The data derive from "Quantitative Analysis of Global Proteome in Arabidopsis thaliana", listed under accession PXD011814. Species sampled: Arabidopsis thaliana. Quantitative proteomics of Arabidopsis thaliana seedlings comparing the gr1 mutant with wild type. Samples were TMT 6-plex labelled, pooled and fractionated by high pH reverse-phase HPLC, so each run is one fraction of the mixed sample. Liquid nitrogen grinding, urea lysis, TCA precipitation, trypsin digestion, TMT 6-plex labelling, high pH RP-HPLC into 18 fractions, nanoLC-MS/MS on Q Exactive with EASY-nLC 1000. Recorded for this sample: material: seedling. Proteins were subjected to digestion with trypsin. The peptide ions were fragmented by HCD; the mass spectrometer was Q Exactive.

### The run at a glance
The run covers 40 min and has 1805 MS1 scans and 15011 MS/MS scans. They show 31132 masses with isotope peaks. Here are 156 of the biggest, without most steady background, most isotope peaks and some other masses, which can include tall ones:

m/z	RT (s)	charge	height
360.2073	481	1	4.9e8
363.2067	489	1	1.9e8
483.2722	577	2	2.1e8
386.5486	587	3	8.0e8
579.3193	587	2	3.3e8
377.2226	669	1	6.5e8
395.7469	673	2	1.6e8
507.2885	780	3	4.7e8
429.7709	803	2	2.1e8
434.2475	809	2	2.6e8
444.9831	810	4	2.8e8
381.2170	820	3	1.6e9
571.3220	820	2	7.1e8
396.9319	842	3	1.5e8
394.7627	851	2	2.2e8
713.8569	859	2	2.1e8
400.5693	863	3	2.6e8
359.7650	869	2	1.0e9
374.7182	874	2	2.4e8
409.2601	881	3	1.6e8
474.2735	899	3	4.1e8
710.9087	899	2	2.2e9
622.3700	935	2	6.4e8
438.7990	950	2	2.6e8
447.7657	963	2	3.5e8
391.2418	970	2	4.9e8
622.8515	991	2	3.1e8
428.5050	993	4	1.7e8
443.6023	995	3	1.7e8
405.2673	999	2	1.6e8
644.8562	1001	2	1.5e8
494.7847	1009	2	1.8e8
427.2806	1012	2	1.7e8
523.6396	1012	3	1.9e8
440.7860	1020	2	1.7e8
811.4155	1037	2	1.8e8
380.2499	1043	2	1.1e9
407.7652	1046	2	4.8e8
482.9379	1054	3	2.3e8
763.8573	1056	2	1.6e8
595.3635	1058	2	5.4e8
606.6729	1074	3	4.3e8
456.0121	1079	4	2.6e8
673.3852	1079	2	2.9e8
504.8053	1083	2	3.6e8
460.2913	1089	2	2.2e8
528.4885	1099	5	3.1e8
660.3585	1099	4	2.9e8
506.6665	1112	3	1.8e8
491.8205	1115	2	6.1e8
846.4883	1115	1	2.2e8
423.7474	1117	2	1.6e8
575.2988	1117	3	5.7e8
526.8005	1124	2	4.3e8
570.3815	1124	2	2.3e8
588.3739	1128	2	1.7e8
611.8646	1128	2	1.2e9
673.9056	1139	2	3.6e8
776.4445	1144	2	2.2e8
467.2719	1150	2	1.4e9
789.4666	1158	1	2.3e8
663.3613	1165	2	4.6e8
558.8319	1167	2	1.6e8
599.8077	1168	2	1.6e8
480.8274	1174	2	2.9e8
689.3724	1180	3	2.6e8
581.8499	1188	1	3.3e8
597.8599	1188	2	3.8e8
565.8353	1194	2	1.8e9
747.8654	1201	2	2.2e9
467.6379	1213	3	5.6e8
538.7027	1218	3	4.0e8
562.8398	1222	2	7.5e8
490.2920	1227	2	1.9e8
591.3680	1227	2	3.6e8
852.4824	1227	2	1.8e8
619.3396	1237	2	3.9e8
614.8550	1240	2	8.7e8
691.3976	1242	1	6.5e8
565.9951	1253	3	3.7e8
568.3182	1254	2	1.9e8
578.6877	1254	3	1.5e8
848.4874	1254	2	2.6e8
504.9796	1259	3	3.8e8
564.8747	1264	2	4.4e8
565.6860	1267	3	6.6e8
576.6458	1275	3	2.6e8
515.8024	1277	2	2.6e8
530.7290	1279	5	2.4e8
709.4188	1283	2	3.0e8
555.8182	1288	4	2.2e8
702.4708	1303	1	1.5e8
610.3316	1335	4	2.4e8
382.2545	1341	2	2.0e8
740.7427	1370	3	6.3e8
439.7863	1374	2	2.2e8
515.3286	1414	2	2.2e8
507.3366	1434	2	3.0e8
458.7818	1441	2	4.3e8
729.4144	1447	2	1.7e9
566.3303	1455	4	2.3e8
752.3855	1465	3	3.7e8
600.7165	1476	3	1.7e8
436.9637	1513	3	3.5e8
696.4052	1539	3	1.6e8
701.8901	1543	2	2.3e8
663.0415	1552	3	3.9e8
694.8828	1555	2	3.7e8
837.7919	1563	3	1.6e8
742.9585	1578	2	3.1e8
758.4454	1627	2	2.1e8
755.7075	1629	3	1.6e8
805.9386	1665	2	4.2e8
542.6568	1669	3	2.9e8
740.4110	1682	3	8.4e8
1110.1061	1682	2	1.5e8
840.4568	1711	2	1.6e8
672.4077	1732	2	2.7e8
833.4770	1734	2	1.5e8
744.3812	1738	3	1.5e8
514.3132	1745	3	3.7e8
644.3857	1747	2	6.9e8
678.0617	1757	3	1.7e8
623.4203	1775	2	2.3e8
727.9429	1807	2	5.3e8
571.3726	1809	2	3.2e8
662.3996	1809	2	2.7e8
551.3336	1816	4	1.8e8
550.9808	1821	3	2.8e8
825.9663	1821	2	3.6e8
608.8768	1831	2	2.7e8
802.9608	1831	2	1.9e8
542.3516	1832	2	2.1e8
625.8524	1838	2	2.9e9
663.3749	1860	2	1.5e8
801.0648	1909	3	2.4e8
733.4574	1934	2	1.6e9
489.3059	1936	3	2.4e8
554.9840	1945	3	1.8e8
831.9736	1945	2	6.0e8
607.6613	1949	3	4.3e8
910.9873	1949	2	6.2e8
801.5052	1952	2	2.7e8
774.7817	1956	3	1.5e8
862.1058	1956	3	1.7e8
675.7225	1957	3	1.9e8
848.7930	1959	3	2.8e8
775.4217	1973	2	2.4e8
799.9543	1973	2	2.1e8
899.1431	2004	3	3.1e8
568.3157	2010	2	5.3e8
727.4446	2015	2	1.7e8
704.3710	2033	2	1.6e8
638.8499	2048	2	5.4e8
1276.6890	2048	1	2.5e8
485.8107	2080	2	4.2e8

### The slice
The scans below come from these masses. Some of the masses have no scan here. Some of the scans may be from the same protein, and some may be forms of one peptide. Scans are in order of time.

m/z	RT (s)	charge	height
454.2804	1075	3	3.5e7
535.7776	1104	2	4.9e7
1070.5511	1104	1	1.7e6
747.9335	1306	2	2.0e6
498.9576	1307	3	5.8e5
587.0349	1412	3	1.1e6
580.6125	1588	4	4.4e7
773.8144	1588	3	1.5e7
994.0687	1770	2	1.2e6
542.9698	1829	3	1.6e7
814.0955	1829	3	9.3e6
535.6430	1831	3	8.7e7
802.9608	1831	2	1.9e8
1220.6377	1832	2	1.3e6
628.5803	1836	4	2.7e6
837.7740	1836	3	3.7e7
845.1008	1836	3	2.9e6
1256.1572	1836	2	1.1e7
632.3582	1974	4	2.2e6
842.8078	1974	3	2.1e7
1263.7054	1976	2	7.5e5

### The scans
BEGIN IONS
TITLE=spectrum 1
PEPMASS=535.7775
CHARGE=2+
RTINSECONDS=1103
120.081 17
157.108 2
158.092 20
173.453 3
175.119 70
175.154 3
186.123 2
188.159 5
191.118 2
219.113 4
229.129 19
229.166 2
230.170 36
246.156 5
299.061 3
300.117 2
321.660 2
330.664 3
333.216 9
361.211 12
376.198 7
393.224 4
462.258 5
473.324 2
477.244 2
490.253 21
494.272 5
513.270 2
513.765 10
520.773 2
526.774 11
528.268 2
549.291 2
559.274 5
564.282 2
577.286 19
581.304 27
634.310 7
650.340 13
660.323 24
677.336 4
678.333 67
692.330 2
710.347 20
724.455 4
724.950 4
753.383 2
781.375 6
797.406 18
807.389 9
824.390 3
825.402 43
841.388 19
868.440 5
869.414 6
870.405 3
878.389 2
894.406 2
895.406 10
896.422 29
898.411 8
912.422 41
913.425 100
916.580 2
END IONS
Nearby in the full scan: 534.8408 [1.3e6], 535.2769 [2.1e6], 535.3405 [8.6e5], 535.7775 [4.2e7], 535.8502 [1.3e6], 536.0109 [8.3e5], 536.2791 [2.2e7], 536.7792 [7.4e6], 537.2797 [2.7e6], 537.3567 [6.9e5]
Assigned peaks: 175.119 = y1 | 246.156 = y2 | 393.224 = y3 | 494.272 = y4 | 581.304 = y5 | 710.347 = y6 | 361.211 = b1 | 490.253 = b2 | 577.286 = b3 | 678.333 = b4 | 825.402 = b5 | 157.108 = y1-H2O | 158.092 = y1-NH3 | 229.129 = y2-NH3 | 376.198 = y3-NH3 | 477.244 = y4-NH3 | 564.282 = y5-NH3 | 692.330 = y6-H2O | 559.274 = b3-H2O | 660.323 = b4-H2O | 807.389 = b5-H2O | 333.216 = a1 | 462.258 = a2 | 549.291 = a3 | 650.340 = a4 | 797.406 = a5 | 526.774 = precursor-H2O++ | 191.118 = int(FA-CO) | 219.113 = int(FA) | 120.081 = imm. F | 230.170 = intact tag
Interpretation: [+229.1629]-MESTFAR
Confidence: firm, 99%

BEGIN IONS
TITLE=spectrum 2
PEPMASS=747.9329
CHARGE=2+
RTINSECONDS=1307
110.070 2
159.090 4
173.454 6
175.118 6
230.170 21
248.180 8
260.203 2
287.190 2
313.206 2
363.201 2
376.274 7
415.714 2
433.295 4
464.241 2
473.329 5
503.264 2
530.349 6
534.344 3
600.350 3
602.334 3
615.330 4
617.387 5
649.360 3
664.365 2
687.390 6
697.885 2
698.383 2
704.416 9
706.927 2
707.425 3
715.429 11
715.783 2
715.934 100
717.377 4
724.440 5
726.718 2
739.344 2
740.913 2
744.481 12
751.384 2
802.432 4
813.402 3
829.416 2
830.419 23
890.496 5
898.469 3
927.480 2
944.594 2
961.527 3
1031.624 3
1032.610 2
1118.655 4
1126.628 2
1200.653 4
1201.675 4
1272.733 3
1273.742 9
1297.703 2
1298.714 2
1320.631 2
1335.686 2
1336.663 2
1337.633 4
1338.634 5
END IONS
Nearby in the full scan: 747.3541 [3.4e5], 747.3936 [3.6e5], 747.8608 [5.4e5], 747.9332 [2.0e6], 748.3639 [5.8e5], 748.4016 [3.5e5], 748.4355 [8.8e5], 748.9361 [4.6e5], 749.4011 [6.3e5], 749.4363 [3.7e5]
Assigned peaks: 376.274 = y1 | 433.295 = y2 | 534.344 = y3 | 744.481 = y5 | 944.594 = y7 | 1031.624 = y8 | 1118.655 = y9 | 464.241 = b2 | 751.384 = b5 | 961.527 = b7 | 600.350 = b4-CH4SO | 687.390 = b5-CH4SO | 830.419 = b6-H2O | 715.934 = precursor-CH4SO++ | 230.170 = intact tag
Interpretation: [+229.1629]-M[+15.9949]SSLSPLTGK[+229.1629]
Confidence: firm, 99%

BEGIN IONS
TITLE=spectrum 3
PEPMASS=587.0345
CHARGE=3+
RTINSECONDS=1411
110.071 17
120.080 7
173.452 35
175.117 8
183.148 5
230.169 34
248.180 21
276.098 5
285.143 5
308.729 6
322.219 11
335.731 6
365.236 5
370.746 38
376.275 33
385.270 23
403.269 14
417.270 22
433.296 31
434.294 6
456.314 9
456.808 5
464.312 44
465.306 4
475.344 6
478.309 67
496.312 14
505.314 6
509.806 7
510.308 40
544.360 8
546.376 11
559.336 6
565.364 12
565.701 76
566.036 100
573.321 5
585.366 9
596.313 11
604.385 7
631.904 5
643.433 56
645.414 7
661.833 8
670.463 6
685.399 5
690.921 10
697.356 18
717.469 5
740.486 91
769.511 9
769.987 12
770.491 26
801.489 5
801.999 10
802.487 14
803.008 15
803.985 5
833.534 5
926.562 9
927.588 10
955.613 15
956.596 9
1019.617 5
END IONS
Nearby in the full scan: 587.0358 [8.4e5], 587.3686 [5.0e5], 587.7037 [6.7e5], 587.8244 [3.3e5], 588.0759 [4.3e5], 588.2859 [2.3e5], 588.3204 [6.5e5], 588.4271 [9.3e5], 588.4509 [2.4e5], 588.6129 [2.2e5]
Assigned peaks: 376.275 = y1 | 433.296 = y2 | 546.376 = y3 | 643.433 = y4 | 322.219 = y4++ | 740.486 = y5 | 370.746 = y5++ | 926.562 = y6 | 833.534 = b3 | 417.270 = b3++ | 1019.617 = b4 | 510.308 = b4++ | 670.463 = b2-CH4SO | 955.613 = b4-CH4SO | 565.701 = precursor-CH4SO+++ | 230.169 = intact tag | 566.036 = precursor-CH4SO+++ 13C
Interpretation: [+229.1629]-M[+15.9949]K[+229.1629]VWPPIGK[+229.1629]
Confidence: firm, 99%

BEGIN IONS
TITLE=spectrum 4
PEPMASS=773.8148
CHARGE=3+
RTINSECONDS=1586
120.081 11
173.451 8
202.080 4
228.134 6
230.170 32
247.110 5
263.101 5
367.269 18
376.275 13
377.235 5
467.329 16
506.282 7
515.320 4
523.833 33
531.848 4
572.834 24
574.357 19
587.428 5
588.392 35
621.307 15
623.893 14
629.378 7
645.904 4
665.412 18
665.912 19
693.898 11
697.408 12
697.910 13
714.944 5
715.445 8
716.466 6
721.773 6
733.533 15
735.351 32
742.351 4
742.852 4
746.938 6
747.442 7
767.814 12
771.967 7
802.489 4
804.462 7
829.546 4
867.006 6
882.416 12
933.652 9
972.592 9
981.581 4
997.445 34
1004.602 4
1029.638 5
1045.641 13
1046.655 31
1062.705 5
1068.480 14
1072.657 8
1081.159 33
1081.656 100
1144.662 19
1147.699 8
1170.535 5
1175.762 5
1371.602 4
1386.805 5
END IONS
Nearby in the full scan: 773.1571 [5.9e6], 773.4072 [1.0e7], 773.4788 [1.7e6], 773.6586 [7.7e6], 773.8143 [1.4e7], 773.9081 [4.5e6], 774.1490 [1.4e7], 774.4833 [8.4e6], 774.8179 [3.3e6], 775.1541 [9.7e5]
Assigned peaks: 376.275 = y1 | 733.533 = y2 | 367.269 = y2++ | 933.652 = y4 | 467.329 = y4++ | 1062.705 = y5 | 531.848 = y5++ | 1175.762 = y6 | 588.392 = y6++ | 645.904 = y7++ | 802.489 = y10++ | 867.006 = y11++ | 587.428 = b1 | 716.466 = b2 | 829.546 = b3 | 1029.638 = b5 | 515.320 = b5++ | 1144.662 = b6 | 572.834 = b6++ | 629.378 = b7++ | 1386.805 = b8 | 693.898 = b8++ | 972.592 = b11++ | 767.814 = precursor-H2O+++ | 230.170 = intact tag
Interpretation: [+229.1629]-K[+229.1629]ELAEDIESLK[+229.1629]K[+229.1629]
Confidence: firm, 99%
Likely co-fragmented peptide: [+229.1629]-FEDNFDATSNLNVM[+15.9949]VTPTDK[+229.1629]K[+229.1629]/4 at m/z 773.16, with 506.282 = b2 | 621.307 = b3 | 735.351 = b4 | 882.416 = b5 | 997.445 = b6 | 1046.655 = y5 | 1068.480 = b7

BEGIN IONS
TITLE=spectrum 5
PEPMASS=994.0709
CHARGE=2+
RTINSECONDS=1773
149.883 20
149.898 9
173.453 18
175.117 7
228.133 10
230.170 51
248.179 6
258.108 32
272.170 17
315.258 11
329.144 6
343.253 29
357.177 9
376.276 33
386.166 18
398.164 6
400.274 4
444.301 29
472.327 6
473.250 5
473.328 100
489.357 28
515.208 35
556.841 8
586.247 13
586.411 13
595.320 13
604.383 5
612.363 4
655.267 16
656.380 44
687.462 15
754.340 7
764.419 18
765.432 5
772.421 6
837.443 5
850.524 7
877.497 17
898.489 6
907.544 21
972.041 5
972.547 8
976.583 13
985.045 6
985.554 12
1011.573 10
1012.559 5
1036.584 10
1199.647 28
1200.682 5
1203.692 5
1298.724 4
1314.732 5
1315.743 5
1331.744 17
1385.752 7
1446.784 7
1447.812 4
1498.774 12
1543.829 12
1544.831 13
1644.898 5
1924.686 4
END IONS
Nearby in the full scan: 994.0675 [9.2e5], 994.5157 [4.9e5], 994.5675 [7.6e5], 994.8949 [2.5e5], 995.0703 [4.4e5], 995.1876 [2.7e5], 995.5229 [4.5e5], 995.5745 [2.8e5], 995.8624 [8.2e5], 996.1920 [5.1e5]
Assigned peaks: 376.276 = y1 | 489.357 = y2 | 604.383 = y3 | 764.419 = y4 | 877.497 = y5 | 976.583 = y6 | 1203.692 = y8 | 1331.744 = y9 | 1446.784 = y10 | 1543.829 = y11 | 772.421 = y11++ | 1644.898 = y12 | 343.253 = b1 | 444.301 = b2 | 656.380 = b4 | 898.489 = b6 | 1011.573 = b7 | 1498.774 = b11 | 472.327 = y2-NH3 | 1314.732 = y9-NH3 | 315.258 = a1 | 985.045 = precursor-H2O++ | 985.554 = precursor-NH3++ | 230.170 = intact tag | 1315.743 = y9-NH3 13C | 1544.831 = y11 13C
Interpretation: [+229.1629]-ITPN[+0.9840]QNIVLC[+57.0215]DIK[+229.1629]
Confidence: firm, 99%

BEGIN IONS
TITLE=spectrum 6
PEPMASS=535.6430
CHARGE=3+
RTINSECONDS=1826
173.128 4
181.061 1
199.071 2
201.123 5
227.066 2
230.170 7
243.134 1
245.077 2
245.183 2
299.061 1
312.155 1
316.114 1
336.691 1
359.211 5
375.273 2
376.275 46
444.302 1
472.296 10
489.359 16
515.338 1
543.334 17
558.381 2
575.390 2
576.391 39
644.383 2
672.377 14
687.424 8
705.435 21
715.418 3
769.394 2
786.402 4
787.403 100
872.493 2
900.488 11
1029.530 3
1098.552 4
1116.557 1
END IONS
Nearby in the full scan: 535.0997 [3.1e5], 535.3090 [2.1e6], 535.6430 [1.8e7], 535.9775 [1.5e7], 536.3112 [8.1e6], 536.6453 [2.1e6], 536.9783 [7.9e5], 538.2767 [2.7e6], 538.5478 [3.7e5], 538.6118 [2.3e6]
Assigned peaks: 376.275 = y1 | 489.359 = y2 | 245.183 = y2++ | 576.391 = y3 | 705.435 = y4 | 359.211 = b1 | 472.296 = b2 | 543.334 = b3 | 672.377 = b4 | 787.403 = b5 | 900.488 = b6 | 1029.530 = b7 | 1116.557 = b8 | 558.381 = y3-H2O | 687.424 = y4-H2O | 769.394 = b5-H2O | 1098.552 = b8-H2O | 444.302 = a2 | 515.338 = a3 | 644.383 = a4 | 872.493 = a6 | 173.128 = int(SL-CO) | 201.123 = int(SL) | 227.066 = int(ED-H2O) | 243.134 = int(IE) | 245.077 = int(ED) | 316.114 = int(AED) | 230.170 = intact tag
Interpretation: [+229.1629]-ELAEDIESLK[+229.1629]
Confidence: firm, 99%

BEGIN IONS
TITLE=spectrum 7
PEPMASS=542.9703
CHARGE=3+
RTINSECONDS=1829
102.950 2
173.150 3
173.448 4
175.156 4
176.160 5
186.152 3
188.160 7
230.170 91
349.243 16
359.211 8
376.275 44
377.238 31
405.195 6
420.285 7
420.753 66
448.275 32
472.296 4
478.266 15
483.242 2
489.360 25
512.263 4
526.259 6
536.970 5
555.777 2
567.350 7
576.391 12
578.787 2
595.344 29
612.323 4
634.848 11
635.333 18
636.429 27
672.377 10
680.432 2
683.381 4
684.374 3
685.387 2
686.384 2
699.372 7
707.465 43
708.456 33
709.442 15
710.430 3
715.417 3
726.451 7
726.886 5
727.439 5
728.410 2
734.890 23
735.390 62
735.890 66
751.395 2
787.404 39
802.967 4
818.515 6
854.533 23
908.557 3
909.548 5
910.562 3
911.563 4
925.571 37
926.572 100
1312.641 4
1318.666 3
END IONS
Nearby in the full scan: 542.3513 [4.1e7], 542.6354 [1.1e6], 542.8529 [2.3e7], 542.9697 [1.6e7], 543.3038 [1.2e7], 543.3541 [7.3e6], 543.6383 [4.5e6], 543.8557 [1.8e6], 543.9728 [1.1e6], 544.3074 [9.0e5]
Assigned peaks: 376.275 = y1 | 489.360 = y2 | 576.391 = y3 | 818.515 = y5 | 478.266 = y6++ | 634.848 = y9++ | 359.211 = b1 | 472.296 = b2 | 672.377 = b4 | 536.970 = precursor-H2O+++ | 230.170 = intact tag
Interpretation: [+229.1629]-ELAEDIESLK[+229.1629] with a sodium ion in place of a proton (+21.982 Da); the site is not settled
Confidence: tentative, 40%

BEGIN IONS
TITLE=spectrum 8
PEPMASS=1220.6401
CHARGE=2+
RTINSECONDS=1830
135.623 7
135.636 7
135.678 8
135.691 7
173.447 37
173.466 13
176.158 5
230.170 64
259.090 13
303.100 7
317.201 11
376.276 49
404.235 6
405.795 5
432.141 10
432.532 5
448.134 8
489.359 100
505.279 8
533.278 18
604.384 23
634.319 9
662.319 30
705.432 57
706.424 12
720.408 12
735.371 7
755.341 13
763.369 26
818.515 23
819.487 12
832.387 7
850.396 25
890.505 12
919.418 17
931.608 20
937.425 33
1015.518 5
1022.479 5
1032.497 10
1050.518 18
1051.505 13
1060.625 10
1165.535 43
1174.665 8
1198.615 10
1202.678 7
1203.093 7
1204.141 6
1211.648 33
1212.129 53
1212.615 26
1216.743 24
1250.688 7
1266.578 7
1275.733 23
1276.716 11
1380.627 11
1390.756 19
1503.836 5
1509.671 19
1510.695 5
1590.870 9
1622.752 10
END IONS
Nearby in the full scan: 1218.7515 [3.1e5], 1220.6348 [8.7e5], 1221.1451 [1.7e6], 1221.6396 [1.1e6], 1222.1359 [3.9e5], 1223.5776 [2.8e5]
Assigned peaks: 376.276 = y1 | 489.359 = y2 | 604.384 = y3 | 705.432 = y4 | 818.515 = y5 | 931.608 = y6 | 1060.625 = y7 | 1275.733 = y9 | 1390.756 = y10 | 1503.836 = y11 | 1590.870 = y12 | 317.201 = b1 | 404.235 = b2 | 533.278 = b3 | 662.319 = b4 | 763.369 = b5 | 850.396 = b6 | 937.425 = b7 | 1050.518 = b8 | 1165.535 = b9 | 1266.578 = b10 | 1380.627 = b11 | 1509.671 = b12 | 1622.752 = b13 | 832.387 = b6-H2O | 919.418 = b7-H2O | 1032.497 = b8-H2O | 505.279 = a3 | 634.319 = a4 | 735.371 = a5 | 1212.129 = precursor-NH3++ | 259.090 = int(EE) | 230.170 = intact tag
Interpretation: [+229.1629]-SSEETSSIDTNELITDLK[+229.1629]
Confidence: firm, 99%

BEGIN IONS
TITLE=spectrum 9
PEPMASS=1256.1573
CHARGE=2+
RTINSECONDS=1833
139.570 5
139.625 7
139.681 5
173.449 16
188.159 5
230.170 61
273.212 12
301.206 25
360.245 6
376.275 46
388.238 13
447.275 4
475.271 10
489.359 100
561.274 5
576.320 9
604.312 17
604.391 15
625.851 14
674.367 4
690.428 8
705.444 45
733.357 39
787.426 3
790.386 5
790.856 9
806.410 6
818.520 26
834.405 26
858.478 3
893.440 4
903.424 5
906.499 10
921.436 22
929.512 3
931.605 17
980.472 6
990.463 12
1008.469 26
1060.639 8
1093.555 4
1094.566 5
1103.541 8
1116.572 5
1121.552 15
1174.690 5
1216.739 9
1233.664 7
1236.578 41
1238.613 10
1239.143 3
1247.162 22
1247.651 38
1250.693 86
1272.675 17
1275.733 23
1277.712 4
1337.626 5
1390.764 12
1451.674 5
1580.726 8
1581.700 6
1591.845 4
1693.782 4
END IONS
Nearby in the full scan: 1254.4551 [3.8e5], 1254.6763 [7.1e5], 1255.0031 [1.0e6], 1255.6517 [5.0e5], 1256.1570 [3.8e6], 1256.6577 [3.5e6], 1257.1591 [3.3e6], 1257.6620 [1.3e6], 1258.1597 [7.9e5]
Relative to scan 8, the neutral mass is about 71.03 Da heavier. The peaks in common include scan 8's y1, y2, y3, y5, y6, y7, y9 and y10. Shifted by that mass: that scan's b1 to 388.238 (b2 here), b2 to 475.271 (b3 here), b3 to 604.312 (b4 here), b4 to 733.357 (b5 here), b5 to 834.405 (b6 here).
Assigned peaks: 376.275 = y1 | 489.359 = y2 | 604.391 = y3 | 818.520 = y5 | 931.605 = y6 | 1060.639 = y7 | 1174.690 = y8 | 1275.733 = y9 | 1390.764 = y10 | 301.206 = b1 | 388.238 = b2 | 475.271 = b3 | 604.312 = b4 | 733.357 = b5 | 834.405 = b6 | 921.436 = b7 | 1008.469 = b8 | 1121.552 = b9 | 1236.578 = b10 | 1337.626 = b11 | 1451.674 = b12 | 1580.726 = b13 | 1693.782 = b14 | 787.426 = y12-NH3++ | 903.424 = b7-H2O | 990.463 = b8-H2O | 1103.541 = b9-H2O | 273.212 = a1 | 360.245 = a2 | 447.275 = a3 | 576.320 = a4 | 806.410 = a6 | 893.440 = a7 | 980.472 = a8 | 1093.555 = a9 | 1247.162 = precursor-H2O++ | 1247.651 = precursor-NH3++ | 230.170 = intact tag | 1094.566 = a9 13C
Interpretation: [+229.1629]-ASSEETSSIDTNELITDLK[+229.1629]
Confidence: firm, 99%

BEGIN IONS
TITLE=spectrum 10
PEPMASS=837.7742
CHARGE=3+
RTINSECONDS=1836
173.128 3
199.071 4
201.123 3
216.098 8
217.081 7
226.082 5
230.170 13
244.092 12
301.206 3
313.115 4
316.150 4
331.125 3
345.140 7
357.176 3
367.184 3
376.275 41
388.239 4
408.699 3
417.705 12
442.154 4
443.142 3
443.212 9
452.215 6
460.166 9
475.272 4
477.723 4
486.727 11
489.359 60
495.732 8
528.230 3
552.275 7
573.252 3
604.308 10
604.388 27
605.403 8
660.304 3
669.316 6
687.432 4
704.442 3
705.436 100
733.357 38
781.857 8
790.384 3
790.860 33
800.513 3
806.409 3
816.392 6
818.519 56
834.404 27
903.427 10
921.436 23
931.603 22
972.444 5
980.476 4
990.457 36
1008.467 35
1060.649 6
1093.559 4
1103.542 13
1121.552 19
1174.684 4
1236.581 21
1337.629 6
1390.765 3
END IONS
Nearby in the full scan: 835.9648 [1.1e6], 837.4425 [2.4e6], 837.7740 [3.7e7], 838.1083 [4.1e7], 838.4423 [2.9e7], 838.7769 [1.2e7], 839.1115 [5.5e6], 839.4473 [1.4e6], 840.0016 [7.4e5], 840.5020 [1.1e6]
Same neutral mass as scan 9, at another charge and at about the same time. The peaks in common include scan 9's y1, y2, y3, y5, y6, y7, y8 and y10.
Assigned peaks: 376.275 = y1 | 489.359 = y2 | 604.388 = y3 | 705.436 = y4 | 818.519 = y5 | 931.603 = y6 | 1060.649 = y7 | 1174.684 = y8 | 1390.765 = y10 | 301.206 = b1 | 388.239 = b2 | 475.272 = b3 | 604.308 = b4 | 733.357 = b5 | 834.404 = b6 | 921.436 = b7 | 1008.467 = b8 | 1121.552 = b9 | 1236.581 = b10 | 1337.629 = b11 | 800.513 = y5-H2O | 816.392 = b6-H2O | 903.427 = b7-H2O | 990.457 = b8-H2O | 1103.542 = b9-H2O | 806.409 = a6 | 980.476 = a8 | 1093.559 = a9 | 173.128 = int(SI-CO) | 199.071 = int(SE-H2O) | 201.123 = int(SI) | 216.098 = int(TN) | 217.081 = int(SE) | 226.082 = int(NE-H2O) | 244.092 = int(NE) | 313.115 = int(DTN-H2O) | 316.150 = int(SID) | 331.125 = int(DTN) | 345.140 = int(TNE) | 357.176 = int(NEL) | 460.166 = int(DTNE) | 230.170 = intact tag
Interpretation: [+229.1629]-ASSEETSSIDTNELITDLK[+229.1629]
Confidence: firm, 99%

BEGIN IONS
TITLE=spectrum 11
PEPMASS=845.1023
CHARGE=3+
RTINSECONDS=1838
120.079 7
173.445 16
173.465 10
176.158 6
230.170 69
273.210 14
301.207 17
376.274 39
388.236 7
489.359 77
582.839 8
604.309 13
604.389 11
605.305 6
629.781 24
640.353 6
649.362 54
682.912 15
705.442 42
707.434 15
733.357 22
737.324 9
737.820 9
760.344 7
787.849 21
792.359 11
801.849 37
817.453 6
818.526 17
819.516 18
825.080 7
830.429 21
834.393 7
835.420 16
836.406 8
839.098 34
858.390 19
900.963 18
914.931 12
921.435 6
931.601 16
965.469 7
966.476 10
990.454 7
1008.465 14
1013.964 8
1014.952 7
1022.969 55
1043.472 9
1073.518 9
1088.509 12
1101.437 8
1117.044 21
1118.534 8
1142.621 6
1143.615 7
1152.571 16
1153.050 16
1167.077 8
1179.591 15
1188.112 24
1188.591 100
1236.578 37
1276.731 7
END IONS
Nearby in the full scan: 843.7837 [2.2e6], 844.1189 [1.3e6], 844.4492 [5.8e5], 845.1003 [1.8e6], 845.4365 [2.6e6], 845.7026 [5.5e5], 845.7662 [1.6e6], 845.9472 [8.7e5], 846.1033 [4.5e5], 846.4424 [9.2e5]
Assigned peaks: no assignments
Interpretation: no confident match

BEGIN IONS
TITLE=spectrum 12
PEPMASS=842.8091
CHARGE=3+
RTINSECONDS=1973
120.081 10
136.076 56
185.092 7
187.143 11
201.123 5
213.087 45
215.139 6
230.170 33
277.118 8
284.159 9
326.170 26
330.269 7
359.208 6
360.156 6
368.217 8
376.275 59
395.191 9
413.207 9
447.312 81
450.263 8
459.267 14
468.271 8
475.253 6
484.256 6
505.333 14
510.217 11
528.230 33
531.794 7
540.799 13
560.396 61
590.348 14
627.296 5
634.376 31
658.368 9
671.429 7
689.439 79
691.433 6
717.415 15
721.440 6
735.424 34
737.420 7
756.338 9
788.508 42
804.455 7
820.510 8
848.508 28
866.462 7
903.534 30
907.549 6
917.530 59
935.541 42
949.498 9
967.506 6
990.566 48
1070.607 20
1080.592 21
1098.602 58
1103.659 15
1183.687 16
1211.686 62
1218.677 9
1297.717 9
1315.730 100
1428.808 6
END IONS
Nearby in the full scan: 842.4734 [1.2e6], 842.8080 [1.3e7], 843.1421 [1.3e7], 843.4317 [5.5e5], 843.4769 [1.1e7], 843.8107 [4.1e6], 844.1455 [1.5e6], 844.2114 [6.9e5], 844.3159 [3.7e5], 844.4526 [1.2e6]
Assigned peaks: 376.275 = y1 | 447.312 = y2 | 560.396 = y3 | 689.439 = y4 | 788.508 = y5 | 903.534 = y6 | 990.566 = y7 | 1103.659 = y8 | 1218.677 = y9 | 1315.730 = y10 | 658.368 = y10++ | 1428.808 = y11 | 505.333 = b2 | 634.376 = b3 | 735.424 = b4 | 368.217 = b4++ | 848.508 = b5 | 935.541 = b6 | 468.271 = b6++ | 1098.602 = b7 | 1211.686 = b8 | 671.429 = y4-H2O | 1297.717 = y10-H2O | 717.415 = b4-H2O | 359.208 = b4-H2O++ | 917.530 = b6-H2O | 459.267 = b6-H2O++ | 1080.592 = b7-H2O | 540.799 = b7-H2O++ | 330.269 = a1 | 820.510 = a5 | 907.549 = a6 | 1070.607 = a7 | 1183.687 = a8 | 185.092 = int(PD-CO) | 187.143 = int(TL-CO) | 201.123 = int(LS) | 213.087 = int(PD) | 215.139 = int(TL) | 277.118 = int(FE) | 326.170 = int(LPD) | 528.230 = int(PDLSD) | 627.296 = int(PDLSDV) | 120.081 = imm. F | 136.076 = imm. Y | 230.170 = intact tag
Interpretation: K[+229.1629]FETLSYLPDLSDVELAK[+229.1629]
Confidence: good, 95%

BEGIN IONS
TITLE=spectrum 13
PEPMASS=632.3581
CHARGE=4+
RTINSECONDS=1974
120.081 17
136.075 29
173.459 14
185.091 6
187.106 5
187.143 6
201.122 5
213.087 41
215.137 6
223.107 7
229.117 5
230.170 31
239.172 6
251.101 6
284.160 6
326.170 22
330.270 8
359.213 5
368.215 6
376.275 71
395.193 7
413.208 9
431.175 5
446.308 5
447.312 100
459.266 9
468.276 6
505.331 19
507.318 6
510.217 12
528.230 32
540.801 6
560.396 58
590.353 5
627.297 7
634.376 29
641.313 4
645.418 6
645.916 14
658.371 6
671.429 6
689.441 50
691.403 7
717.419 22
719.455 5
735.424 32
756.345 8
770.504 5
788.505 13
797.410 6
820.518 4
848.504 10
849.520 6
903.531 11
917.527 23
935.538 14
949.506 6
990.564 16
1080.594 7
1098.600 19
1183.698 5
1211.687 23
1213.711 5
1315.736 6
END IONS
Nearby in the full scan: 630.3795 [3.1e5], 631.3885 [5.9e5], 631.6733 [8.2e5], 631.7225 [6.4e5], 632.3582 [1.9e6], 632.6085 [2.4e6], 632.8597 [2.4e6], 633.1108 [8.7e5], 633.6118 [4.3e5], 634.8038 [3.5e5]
The same neutral mass as scan 12, in a different charge state and at about the same time. Recurring here: scan 12's y2, y3, y4, y5, y6, y7, y10 and y10++.
Assigned peaks: 376.275 = y1 | 447.312 = y2 | 560.396 = y3 | 689.441 = y4 | 788.505 = y5 | 903.531 = y6 | 990.564 = y7 | 1315.736 = y10 | 658.371 = y10++ | 505.331 = b2 | 634.376 = b3 | 735.424 = b4 | 368.215 = b4++ | 848.504 = b5 | 935.538 = b6 | 468.276 = b6++ | 1098.600 = b7 | 1211.687 = b8 | 671.429 = y4-H2O | 359.213 = b4-H2O++ | 917.527 = b6-H2O | 459.266 = b6-H2O++ | 1080.594 = b7-H2O | 540.801 = b7-H2O++ | 330.270 = a1 | 1183.698 = a8 | 185.091 = int(PD-CO) | 187.143 = int(TL-CO) | 201.122 = int(LS) | 213.087 = int(PD) | 215.137 = int(TL) | 223.107 = int(SY-CO) | 229.117 = int(DL) | 251.101 = int(SY) | 326.170 = int(LPD) | 431.175 = int(DLSD) | 528.230 = int(PDLSD) | 627.297 = int(PDLSDV) | 120.081 = imm. F | 136.075 = imm. Y | 230.170 = intact tag
Interpretation: K[+229.1629]FETLSYLPDLSDVELAK[+229.1629]
Confidence: good, 95%

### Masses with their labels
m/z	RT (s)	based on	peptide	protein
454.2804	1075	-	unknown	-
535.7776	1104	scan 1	[+229.1629]-MESTFAR	SIR
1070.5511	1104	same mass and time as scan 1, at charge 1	[+229.1629]-MESTFAR	SIR
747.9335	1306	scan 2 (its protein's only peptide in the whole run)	[+229.1629]-M[+15.9949]SSLSPLTGK[+229.1629]	PER37 (or a close relative) (rests on one peptide)
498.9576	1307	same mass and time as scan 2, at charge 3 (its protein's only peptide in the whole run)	[+229.1629]-M[+15.9949]SSLSPLTGK[+229.1629]	PER37 (or a close relative) (rests on one peptide)
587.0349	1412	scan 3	[+229.1629]-M[+15.9949]K[+229.1629]VWPPIGK[+229.1629]	RBCS-2B (or a close relative)
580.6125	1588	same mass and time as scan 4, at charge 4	[+229.1629]-K[+229.1629]ELAEDIESLK[+229.1629]K[+229.1629]	CURT1A
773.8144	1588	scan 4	[+229.1629]-K[+229.1629]ELAEDIESLK[+229.1629]K[+229.1629]	CURT1A
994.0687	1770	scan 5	[+229.1629]-ITPN[+0.9840]QNIVLC[+57.0215]DIK[+229.1629]	SIR
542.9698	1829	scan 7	[+229.1629]-ELAEDIESLK[+229.1629] + a sodium ion in place of a proton (+21.982 Da) (site open) (only a guess)	CURT1A, if the peptide is right
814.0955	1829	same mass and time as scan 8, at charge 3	[+229.1629]-SSEETSSIDTNELITDLK[+229.1629]	CURT1A
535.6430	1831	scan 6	[+229.1629]-ELAEDIESLK[+229.1629]	CURT1A
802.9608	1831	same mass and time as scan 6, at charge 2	[+229.1629]-ELAEDIESLK[+229.1629]	CURT1A
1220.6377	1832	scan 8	[+229.1629]-SSEETSSIDTNELITDLK[+229.1629]	CURT1A
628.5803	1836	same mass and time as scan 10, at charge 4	[+229.1629]-ASSEETSSIDTNELITDLK[+229.1629]	CURT1A
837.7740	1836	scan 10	[+229.1629]-ASSEETSSIDTNELITDLK[+229.1629]	CURT1A
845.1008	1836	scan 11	unknown	-
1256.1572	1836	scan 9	[+229.1629]-ASSEETSSIDTNELITDLK[+229.1629]	CURT1A
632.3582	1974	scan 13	K[+229.1629]FETLSYLPDLSDVELAK[+229.1629]	RBCS-2B (or a close relative)
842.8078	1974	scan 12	K[+229.1629]FETLSYLPDLSDVELAK[+229.1629]	RBCS-2B (or a close relative)
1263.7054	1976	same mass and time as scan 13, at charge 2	K[+229.1629]FETLSYLPDLSDVELAK[+229.1629]	RBCS-2B (or a close relative)

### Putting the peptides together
- Scans 1 and 5: 2 peptides of Assimilatory sulfite reductase (ferredoxin), chloroplastic (SIR, Q9LZ66). These scans cover residues 334-340 and 459-471 of its 642 residues.
- Scans 3, 12 and 13: 2 peptides of Ribulose bisphosphate carboxylase small subunit 2B, chloroplastic (RBCS-2B, P10797). These scans cover residues 56-64 and 66-83 of its 181 residues. Each could also come from a close relative.
- Scans 4, 6, 8, 9 and 10: 4 peptides of Protein CURVATURE THYLAKOID 1A, chloroplastic (CURT1A, O04616). These scans cover residues 63-81 and 147-158 of its 164 residues. Scan 7 may belong here too.